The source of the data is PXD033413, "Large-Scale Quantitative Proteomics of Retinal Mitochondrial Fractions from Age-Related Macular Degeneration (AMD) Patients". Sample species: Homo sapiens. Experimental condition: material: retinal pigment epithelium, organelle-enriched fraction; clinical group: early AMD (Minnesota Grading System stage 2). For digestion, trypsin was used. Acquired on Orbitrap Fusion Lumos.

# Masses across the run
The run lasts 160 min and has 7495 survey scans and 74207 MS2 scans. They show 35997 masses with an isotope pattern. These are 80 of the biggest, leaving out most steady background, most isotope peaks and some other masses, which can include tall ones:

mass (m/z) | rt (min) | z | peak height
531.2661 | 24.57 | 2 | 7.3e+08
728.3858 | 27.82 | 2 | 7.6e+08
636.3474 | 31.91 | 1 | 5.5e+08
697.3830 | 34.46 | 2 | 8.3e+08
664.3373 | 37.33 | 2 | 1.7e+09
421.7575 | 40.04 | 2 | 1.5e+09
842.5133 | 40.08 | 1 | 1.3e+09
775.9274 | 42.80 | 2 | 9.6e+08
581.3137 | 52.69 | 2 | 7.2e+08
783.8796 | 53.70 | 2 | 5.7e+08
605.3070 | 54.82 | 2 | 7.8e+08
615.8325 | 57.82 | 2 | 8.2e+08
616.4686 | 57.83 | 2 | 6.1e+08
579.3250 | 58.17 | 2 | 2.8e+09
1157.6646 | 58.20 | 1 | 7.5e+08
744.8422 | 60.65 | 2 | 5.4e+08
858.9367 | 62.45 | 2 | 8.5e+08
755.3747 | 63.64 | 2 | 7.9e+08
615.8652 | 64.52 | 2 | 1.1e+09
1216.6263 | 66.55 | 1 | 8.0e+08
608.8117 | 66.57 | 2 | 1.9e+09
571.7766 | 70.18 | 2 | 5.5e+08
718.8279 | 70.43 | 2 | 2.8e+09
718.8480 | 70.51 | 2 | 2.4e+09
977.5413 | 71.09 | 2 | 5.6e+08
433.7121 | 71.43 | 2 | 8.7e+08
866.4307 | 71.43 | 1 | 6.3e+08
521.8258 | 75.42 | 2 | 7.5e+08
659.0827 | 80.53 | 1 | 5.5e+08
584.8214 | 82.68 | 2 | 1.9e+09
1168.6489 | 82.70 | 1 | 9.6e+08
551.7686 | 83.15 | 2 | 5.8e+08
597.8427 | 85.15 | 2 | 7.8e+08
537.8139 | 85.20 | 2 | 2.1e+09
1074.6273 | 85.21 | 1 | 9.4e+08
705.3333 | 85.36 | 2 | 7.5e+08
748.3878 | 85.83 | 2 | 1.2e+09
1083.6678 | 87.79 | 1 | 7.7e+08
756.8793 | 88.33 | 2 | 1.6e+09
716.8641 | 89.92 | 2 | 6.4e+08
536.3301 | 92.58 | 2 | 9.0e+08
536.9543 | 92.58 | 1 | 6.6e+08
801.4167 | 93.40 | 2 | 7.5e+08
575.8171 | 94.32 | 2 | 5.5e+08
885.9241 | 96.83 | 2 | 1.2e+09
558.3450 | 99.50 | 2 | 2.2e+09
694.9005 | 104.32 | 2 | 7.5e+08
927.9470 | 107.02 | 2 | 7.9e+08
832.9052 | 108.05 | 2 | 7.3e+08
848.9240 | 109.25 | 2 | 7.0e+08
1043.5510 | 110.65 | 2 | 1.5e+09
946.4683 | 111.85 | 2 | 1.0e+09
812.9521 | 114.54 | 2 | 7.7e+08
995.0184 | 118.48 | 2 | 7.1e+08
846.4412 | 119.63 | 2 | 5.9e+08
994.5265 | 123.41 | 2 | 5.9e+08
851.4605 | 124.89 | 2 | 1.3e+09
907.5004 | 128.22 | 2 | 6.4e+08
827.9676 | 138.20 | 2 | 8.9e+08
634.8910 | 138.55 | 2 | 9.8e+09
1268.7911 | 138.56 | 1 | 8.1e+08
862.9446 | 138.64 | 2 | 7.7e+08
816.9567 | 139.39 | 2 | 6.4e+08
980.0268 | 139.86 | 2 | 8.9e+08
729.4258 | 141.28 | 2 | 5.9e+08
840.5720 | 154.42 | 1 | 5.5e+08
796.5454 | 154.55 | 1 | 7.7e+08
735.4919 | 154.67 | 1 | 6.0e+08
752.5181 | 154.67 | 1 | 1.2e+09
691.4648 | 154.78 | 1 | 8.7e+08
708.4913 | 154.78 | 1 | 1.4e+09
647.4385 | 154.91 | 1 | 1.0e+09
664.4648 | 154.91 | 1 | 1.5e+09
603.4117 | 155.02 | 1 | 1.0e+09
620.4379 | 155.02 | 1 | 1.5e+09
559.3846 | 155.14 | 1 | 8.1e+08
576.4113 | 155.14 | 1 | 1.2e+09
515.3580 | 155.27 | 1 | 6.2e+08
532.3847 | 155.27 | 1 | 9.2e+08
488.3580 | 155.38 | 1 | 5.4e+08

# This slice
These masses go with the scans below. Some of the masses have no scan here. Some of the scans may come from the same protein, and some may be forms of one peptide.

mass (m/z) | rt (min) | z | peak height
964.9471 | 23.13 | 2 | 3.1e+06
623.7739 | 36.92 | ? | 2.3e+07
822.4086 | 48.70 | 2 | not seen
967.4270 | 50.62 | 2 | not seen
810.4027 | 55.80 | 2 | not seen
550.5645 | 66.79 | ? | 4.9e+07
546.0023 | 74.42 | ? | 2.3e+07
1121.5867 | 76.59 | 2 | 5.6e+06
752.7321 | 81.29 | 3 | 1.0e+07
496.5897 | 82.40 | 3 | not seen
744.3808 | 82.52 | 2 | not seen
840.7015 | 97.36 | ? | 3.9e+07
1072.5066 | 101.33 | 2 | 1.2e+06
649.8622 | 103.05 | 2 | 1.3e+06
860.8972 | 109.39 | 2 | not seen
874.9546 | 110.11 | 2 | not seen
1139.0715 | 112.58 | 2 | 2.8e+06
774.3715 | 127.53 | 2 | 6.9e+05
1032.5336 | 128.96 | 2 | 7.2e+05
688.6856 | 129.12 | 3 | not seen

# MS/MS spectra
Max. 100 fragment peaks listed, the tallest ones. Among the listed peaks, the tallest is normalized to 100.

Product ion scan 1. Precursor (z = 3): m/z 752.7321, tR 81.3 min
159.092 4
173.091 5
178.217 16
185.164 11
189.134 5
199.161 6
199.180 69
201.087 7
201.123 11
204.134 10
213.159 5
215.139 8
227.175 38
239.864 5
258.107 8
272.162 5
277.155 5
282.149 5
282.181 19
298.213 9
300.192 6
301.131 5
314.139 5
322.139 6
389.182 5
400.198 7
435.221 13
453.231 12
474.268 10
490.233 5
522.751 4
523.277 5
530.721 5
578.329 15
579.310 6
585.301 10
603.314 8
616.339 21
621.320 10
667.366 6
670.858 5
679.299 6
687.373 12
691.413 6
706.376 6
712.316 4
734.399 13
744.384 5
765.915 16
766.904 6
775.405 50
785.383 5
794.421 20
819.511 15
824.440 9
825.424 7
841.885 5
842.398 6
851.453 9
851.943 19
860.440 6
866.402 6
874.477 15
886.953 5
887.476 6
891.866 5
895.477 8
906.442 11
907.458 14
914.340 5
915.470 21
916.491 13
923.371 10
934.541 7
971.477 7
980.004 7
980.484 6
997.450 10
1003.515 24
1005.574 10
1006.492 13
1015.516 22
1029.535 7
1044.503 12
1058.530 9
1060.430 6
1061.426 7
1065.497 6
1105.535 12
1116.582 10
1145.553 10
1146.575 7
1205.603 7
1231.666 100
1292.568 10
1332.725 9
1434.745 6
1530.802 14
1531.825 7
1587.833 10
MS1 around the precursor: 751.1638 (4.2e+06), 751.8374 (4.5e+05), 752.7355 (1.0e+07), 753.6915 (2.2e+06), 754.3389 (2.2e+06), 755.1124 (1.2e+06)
Candidate: IIAEGANGPTTPEADKIFLER[+14.0157]
Conf.: 0.70
Competing matches: IIAEGANGPTTPEADKIFLE[+14.0157]R, 0.15
The site of the modification is ambiguous.
Fragment ions, taking the likeliest candidate: y1 (189.13) | y4 (578.33) | y5 (691.41) | y6 (819.51) | y7 (934.54) | y8 (1005.57) | y10 (1231.67) | y10++ (616.34) | y11 (1332.73) | y13 (1530.80) | y13++ (765.92) | y14 (1587.83) | y14++ (794.42) | y15++ (851.45) | y16++ (886.95) | y17++ (915.47) | y18++ (980.00) | y19++ (1015.52) | b2 (227.18) | b3 (298.21) | y18-NH3++ (971.48) | y19-H2O++ (1006.49) | b10-NH3 (907.46) | b12-NH3 (1105.54) | a2 (199.18) | internal AE-CO (173.09) | internal AE (201.09) | internal AEG (258.11)

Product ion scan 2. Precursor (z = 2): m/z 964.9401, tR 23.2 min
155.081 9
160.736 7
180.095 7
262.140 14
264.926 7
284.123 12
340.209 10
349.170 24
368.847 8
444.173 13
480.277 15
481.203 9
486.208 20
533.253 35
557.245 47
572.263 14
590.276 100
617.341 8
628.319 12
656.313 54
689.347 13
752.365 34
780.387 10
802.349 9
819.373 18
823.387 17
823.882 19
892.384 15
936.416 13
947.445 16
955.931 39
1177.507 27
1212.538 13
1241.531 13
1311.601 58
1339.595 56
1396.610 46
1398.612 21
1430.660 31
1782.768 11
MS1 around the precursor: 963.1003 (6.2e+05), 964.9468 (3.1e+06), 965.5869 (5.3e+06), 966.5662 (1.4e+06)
Candidate: GPETNPRPGSC[+57.0215]SVGPSSDK
Conf.: 0.99
Fragment ions: y2 (262.14) | y3 (349.17) | y5 (533.25) | y6 (590.28) | y7 (689.35) | y9 (936.42) | y12 (1177.51) | y14 (1430.66) | y16++ (823.39) | b2 (155.08) | b3 (284.12) | b7 (752.37) | b13 (1339.60) | b14 (1396.61) | b18 (1782.77) | y6-H2O (572.26) | b5-H2O (481.20) | a13 (1311.60) | parent-H2O++ (955.93) | y16++ isotope (823.88)

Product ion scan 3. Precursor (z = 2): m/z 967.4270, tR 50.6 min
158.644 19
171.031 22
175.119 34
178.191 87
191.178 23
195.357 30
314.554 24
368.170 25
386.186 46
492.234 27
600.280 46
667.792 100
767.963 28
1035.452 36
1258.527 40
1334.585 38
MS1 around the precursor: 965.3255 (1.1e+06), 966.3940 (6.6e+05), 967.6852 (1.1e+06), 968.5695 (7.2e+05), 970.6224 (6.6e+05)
Candidate: TFHVDSPDEREEWMR
Conf.: 0.90
Fragment ions: y1 (175.12) | y3 (492.23) | y7 (1035.45) | y10 (1334.59) | y10++ (667.79) | b3 (386.19) | b5 (600.28) | b3-H2O (368.17)

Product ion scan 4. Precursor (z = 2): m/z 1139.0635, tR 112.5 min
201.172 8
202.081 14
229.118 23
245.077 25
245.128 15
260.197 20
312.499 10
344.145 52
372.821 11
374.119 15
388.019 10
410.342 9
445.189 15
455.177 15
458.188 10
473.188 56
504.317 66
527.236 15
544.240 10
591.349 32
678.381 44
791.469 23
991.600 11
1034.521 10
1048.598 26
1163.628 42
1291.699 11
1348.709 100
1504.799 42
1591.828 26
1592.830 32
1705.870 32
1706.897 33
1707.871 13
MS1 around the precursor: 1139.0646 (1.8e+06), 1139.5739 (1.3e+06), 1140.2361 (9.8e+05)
Candidate: VEDEVNSGVGQDGSLLSSPFLK
Conf.: 0.99
Fragment ions: y2 (260.20) | y4 (504.32) | y5 (591.35) | y6 (678.38) | y7 (791.47) | y10 (1048.60) | y11 (1163.63) | y12 (1291.70) | y13 (1348.71) | y15 (1504.80) | y16 (1591.83) | y17 (1705.87) | b2 (229.12) | b3 (344.15) | b4 (473.19) | b4-H2O (455.18) | internal NS (202.08) | internal ED (245.08) | internal PF (245.13) | internal EDE (374.12) | internal DEVN (458.19) | y16 isotope (1592.83)

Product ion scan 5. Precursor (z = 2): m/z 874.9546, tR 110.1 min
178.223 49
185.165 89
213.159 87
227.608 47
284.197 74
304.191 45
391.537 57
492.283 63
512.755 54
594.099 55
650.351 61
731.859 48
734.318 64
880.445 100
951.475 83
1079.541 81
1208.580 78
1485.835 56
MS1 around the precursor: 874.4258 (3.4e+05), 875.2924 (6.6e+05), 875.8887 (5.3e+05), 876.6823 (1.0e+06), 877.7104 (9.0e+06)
Candidate: VLAASVEQATENFLEK
Conf.: 0.90
Fragment ions: y5 (650.35) | y7 (880.45) | y8 (951.48) | y9 (1079.54) | y10 (1208.58) | b2 (213.16) | b3 (284.20) | a2 (185.17)

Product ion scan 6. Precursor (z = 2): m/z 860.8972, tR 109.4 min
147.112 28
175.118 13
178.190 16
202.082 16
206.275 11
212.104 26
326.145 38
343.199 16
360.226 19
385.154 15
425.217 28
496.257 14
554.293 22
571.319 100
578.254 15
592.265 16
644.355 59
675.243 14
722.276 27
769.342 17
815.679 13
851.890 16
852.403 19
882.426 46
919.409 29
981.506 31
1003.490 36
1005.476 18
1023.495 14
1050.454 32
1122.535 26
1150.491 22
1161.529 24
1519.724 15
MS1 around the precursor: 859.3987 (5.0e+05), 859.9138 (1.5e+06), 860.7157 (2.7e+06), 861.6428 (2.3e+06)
Candidate: no confident match

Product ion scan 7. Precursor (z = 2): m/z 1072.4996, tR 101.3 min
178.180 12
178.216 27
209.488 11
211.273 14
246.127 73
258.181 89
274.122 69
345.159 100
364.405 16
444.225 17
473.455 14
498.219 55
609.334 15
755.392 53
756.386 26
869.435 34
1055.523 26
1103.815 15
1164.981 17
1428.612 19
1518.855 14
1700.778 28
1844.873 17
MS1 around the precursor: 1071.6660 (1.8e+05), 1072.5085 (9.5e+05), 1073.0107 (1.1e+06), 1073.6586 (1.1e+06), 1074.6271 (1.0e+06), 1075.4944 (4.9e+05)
Candidate: no reliable match

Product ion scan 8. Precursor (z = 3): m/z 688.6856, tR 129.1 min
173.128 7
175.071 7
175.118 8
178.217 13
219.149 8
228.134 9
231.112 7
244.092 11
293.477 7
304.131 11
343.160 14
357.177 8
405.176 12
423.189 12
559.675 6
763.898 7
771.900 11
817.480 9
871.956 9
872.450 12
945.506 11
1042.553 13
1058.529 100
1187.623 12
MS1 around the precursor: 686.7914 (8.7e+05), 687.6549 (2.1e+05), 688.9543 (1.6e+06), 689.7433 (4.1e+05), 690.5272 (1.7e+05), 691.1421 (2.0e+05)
Candidate: SSFTVQDLKPFTEYVFR
Conf.: 0.90
Fragment ions: y1 (175.12) | y8 (1058.53) | y12++ (771.90) | y14++ (871.96) | b2 (175.07) | b4 (423.19) | b3-H2O (304.13) | b4-H2O (405.18) | internal VQ (228.13) | internal QD (244.09) | internal VQD (343.16) | internal QDL (357.18)

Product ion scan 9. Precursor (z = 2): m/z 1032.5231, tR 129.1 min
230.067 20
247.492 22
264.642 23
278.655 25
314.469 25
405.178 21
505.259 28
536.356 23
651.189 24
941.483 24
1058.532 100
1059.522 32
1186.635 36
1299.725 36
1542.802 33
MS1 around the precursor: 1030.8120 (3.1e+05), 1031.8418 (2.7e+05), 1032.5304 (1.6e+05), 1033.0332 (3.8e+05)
Candidate: SSFTVQDLKPFTEYVFR
Conf.: 0.90
Fragment ions: y8 (1058.53) | y9 (1186.64) | y10 (1299.73) | y12 (1542.80) | b4-H2O (405.18)

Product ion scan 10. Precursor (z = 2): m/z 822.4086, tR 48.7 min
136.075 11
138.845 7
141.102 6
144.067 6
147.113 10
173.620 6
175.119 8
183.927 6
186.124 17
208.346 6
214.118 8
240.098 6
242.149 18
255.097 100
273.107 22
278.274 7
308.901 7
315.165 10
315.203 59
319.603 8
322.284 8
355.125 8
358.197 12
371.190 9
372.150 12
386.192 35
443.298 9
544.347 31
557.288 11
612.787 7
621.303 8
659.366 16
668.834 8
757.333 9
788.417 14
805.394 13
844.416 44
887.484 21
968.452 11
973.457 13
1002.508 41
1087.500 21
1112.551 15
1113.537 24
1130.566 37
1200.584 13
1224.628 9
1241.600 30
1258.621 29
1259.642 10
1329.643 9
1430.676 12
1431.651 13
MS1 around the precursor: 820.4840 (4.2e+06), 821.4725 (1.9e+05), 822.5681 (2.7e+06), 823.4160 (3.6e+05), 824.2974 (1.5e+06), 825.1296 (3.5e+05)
Candidate: [+42.0106]-TELQQDVEDTKPAK
Conf.: 0.99
Fragment ions: y1 (147.11) | y3 (315.20) | y4 (443.30) | y5 (544.35) | y6 (659.37) | y7 (788.42) | y8 (887.48) | y9 (1002.51) | y10 (1130.57) | y11 (1258.62) | b1 (144.07) | b2 (273.11) | b3 (386.19) | b6 (757.33) | y10-H2O (1112.55) | y10-NH3 (1113.54) | y11-NH3 (1241.60) | y11-NH3++ (621.30) | b2-H2O (255.10) | a3 (358.20) | internal LQ (242.15) | internal ELQ (371.19) | internal QQD (372.15)
Likely co-fragmented peptide: NVTELNEPLSNEER, charge 2, m/z 822.40; its peaks: y1 (175.12) | b2 (214.12) | b3 (315.17) | y7 (844.42) | y8 (973.46) | y9 (1087.50) | y10 (1200.58) | y12 (1430.68)

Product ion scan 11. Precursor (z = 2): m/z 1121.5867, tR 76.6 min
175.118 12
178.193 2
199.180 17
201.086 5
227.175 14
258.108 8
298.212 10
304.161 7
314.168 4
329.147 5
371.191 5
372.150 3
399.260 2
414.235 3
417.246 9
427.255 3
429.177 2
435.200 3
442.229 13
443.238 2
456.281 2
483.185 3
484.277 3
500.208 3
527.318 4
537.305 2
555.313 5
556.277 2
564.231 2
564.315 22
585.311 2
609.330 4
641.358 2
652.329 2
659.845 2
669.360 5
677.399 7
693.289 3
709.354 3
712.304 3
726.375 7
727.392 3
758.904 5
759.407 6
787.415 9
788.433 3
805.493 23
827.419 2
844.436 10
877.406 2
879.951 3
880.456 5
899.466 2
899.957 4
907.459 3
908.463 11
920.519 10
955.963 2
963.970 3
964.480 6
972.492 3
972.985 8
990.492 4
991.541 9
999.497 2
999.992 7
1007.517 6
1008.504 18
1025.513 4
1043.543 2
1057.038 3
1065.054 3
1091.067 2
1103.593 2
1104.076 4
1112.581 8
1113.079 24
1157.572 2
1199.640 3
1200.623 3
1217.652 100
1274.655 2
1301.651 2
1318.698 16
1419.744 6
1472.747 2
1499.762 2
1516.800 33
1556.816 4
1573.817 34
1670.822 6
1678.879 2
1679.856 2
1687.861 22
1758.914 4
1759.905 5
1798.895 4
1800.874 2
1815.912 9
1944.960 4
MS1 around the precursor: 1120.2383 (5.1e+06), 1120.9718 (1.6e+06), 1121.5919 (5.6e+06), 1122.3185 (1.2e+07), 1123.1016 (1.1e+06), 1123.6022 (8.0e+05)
Candidate: IIAEGANGPTTPEADKIFLER
Conf.: 0.99
Fragment ions: y1 (175.12) | y2 (304.16) | y3 (417.25) | y4 (564.32) | y5 (677.40) | y6 (805.49) | y7 (920.52) | y10 (1217.65) | y10++ (609.33) | y11 (1318.70) | y11++ (659.85) | y12 (1419.74) | y13 (1516.80) | y13++ (758.90) | y14 (1573.82) | y14++ (787.42) | y15 (1687.86) | y15++ (844.44) | y16 (1758.91) | y16++ (879.95) | y17 (1815.91) | y17++ (908.46) | y18 (1944.96) | y18++ (972.99) | y19++ (1008.50) | y20++ (1065.05) | b2 (227.18) | b3 (298.21) | b4 (427.26) | b5 (484.28) | b6 (555.31) | b7 (669.36) | b8 (726.38) | b11 (1025.51) | b17 (1678.88) | y10-H2O (1199.64) | y10-NH3 (1200.62) | y13-NH3 (1499.76) | y15-NH3 (1670.82) | y17-NH3 (1798.90) | y17-H2O++ (899.47) | y17-NH3++ (899.96) | y18-H2O++ (963.97) | y18-NH3++ (964.48) | y19-H2O++ (999.50) | y19-NH3++ (999.99) | b6-H2O (537.31) | b7-NH3 (652.33) | b8-NH3 (709.35) | b10-NH3 (907.46) | b11-H2O (1007.52) | a2 (199.18) | a4 (399.26) | a5 (456.28) | a6 (527.32) | a7 (641.36) | parent-H2O++ (1112.58) | parent-NH3++ (1113.08) | internal AE (201.09) | internal AEG (258.11) | internal IAE (314.17) | internal AEGA (329.15) | internal IAEG (371.19) | internal EGAN (372.15) | y13++ isotope (759.41) | y16++ isotope (880.46) | y16 isotope (1759.91)

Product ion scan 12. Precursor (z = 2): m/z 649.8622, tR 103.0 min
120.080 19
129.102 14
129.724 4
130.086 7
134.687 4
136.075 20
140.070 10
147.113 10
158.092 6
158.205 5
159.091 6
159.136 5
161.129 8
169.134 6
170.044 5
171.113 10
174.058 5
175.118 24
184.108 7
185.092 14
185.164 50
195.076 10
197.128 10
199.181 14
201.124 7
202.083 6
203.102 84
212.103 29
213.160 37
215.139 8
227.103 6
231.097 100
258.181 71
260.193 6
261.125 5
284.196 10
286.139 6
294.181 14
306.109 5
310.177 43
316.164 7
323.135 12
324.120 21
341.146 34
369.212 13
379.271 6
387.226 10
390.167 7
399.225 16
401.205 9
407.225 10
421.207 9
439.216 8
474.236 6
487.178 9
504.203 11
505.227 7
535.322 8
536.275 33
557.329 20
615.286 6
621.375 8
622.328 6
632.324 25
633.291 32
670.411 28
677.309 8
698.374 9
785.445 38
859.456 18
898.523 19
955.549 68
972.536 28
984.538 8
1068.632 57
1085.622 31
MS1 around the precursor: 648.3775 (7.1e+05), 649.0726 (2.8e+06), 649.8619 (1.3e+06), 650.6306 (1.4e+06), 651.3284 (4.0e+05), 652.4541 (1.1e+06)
Candidate: unknown

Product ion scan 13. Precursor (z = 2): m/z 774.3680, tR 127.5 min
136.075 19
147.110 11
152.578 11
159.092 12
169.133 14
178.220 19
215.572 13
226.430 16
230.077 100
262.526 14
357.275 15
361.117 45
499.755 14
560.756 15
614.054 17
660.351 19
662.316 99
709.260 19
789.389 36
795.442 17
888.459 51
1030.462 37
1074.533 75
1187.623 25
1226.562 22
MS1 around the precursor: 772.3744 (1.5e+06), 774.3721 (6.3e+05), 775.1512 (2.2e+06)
Candidate: DNMLWVEWTTPR
Conf.: 0.99
Fragment ions: y5 (660.35) | y6 (789.39) | y7 (888.46) | y8 (1074.53) | y9 (1187.62) | b2 (230.08) | b3 (361.12) | W immonium (159.09)

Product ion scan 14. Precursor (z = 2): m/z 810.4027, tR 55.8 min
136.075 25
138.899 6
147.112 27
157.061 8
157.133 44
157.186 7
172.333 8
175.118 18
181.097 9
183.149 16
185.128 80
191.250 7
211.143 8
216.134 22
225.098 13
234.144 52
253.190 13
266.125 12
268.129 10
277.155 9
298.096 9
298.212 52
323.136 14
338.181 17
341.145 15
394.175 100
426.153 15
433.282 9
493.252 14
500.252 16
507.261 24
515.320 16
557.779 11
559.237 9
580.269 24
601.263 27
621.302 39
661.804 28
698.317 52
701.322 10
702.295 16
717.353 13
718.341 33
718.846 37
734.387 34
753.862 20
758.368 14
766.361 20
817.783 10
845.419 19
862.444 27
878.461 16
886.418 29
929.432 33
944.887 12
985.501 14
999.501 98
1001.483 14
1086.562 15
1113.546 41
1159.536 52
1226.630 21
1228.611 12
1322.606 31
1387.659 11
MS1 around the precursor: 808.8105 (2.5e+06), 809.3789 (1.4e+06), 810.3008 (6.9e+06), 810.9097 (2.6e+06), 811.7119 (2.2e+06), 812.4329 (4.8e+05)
Candidate: IALYC[+57.0215]HQLNIC[+57.0215]SK
Conf.: 0.99
Fragment ions: y1 (147.11) | y2 (234.14) | y3 (394.18) | y4 (507.26) | y6 (734.39) | y7 (862.44) | y9 (1159.54) | y9++ (580.27) | y10 (1322.61) | y10++ (661.80) | y11++ (718.34) | y12++ (753.86) | b2 (185.13) | b3 (298.21) | b5 (621.30) | b6 (758.37) | b7 (886.42) | b8 (999.50) | b8++ (500.25) | b9 (1113.55) | b10 (1226.63) | y2-H2O (216.13) | y6-NH3 (717.35) | y7-NH3 (845.42) | a2 (157.13) | internal HQ (266.13) | internal LY (277.16) | internal C[+57.0215]H (298.10) | internal C[+57.0215]HQ (426.15) | internal HQLN (493.25) | Y immonium (136.08) | y11++ isotope (718.85)

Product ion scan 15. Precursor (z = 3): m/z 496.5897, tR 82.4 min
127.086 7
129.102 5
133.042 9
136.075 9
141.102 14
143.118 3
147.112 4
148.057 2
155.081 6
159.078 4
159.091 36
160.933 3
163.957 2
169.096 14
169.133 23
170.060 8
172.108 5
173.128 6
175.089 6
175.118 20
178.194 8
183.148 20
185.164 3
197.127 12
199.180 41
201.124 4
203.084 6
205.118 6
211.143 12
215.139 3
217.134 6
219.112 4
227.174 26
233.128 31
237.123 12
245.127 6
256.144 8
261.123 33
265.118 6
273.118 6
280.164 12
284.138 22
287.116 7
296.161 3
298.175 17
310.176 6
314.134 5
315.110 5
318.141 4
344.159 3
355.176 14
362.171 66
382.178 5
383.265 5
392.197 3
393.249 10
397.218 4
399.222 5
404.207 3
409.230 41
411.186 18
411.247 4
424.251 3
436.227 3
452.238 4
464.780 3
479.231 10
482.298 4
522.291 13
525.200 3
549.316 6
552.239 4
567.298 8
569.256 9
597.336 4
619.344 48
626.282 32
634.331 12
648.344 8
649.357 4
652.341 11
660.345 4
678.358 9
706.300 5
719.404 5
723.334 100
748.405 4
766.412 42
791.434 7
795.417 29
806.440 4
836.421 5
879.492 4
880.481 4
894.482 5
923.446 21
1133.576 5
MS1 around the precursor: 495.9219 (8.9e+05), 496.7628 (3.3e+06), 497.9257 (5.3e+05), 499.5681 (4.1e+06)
Candidate: APWPLSLPGC[+57.0215]PHR
Conf.: 0.99
Fragment ions: y1 (175.12) | y3 (409.23) | y3++ (205.12) | y4 (569.26) | y5 (626.28) | y6 (723.33) | y6++ (362.17) | y7 (836.42) | y8 (923.45) | y10 (1133.58) | y10++ (567.30) | y11++ (660.35) | b2 (169.10) | b3 (355.18) | b6 (652.34) | y3-NH3 (392.20) | y4-NH3 (552.24) | y6-NH3 (706.30) | b6-H2O (634.33) | a2 (141.10) | internal PLS-H2O (280.16) | internal PLS (298.18) | internal PGC[+57.0215] (315.11) | C(cam) immonium (133.04) | W immonium (159.09)

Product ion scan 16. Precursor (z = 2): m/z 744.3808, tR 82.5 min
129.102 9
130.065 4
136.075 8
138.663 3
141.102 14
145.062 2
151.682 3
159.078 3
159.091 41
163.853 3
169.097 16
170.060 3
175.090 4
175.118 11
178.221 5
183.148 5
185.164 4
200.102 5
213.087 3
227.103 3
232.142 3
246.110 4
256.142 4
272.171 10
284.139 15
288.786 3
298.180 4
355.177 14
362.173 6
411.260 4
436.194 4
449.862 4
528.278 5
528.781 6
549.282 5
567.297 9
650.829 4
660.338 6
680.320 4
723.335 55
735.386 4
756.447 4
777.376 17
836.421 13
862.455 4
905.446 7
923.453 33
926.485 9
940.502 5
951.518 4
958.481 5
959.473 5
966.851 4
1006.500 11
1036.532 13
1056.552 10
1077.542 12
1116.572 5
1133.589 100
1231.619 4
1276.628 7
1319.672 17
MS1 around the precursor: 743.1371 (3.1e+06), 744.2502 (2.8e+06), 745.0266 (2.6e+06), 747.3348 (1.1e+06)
The same neutral mass as scan 15, at another charge and at about the same time. Recurring here: scan 15's y1, y6, y6++, y7, y8, y10, y10++ and y11++.
Candidate: APWPLSLPGC[+57.0215]PHR
Conf.: 0.99
Fragment ions: y1 (175.12) | y6 (723.34) | y6++ (362.17) | y7 (836.42) | y8 (923.45) | y9 (1036.53) | y10 (1133.59) | y10++ (567.30) | y11 (1319.67) | y11++ (660.34) | b2 (169.10) | b3 (355.18) | y8-H2O (905.45) | y10-NH3 (1116.57) | a2 (141.10) | internal PW-CO (256.14) | internal PW (284.14) | internal PLSL (411.26) | W immonium (159.09)

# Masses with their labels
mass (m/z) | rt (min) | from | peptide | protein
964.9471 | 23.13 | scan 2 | GPETNPRPGSC[+57.0215]SVGPSSDK | SEMA4A
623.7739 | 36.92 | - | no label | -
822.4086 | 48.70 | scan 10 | [+42.0106]-TELQQDVEDTKPAK | GRAMD2B
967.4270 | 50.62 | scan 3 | TFHVDSPDEREEWMR | AKT2
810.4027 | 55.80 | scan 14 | IALYC[+57.0215]HQLNIC[+57.0215]SK | CTNNA1 (or a close relative)
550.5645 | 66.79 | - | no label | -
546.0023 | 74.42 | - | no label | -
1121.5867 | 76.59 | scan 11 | IIAEGANGPTTPEADKIFLER | GLUD1 (or a close relative)
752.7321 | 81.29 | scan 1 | IIAEGANGPTTPEADKIFLER[+14.0157] (site uncertain) | GLUD1 (or a close relative)
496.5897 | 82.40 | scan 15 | APWPLSLPGC[+57.0215]PHR | ACP2
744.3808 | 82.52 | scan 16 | APWPLSLPGC[+57.0215]PHR | ACP2
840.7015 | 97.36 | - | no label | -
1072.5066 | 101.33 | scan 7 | no label | -
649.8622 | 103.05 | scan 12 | no label | -
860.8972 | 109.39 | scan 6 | no label | -
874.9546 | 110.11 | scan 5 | VLAASVEQATENFLEK | CTNNA1
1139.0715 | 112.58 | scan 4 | VEDEVNSGVGQDGSLLSSPFLK | SLC35A4
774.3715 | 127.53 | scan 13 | DNMLWVEWTTPR | IL6ST
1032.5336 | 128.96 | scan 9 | SSFTVQDLKPFTEYVFR | IL6ST
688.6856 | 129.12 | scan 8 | SSFTVQDLKPFTEYVFR | IL6ST

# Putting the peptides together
- Scans 5 and 14: 2 peptides of Catenin alpha-1 (CTNNA1, P35221). These scans cover residues 60-75 and 783-795 of its 906 residues. 1 of the peptides could also come from a close relative.
- Scans 8, 9 and 13: 2 peptides of Interleukin-6 receptor subunit beta (IL6ST, P40189). These scans cover residues 282-298 and 436-447 of its 918 residues.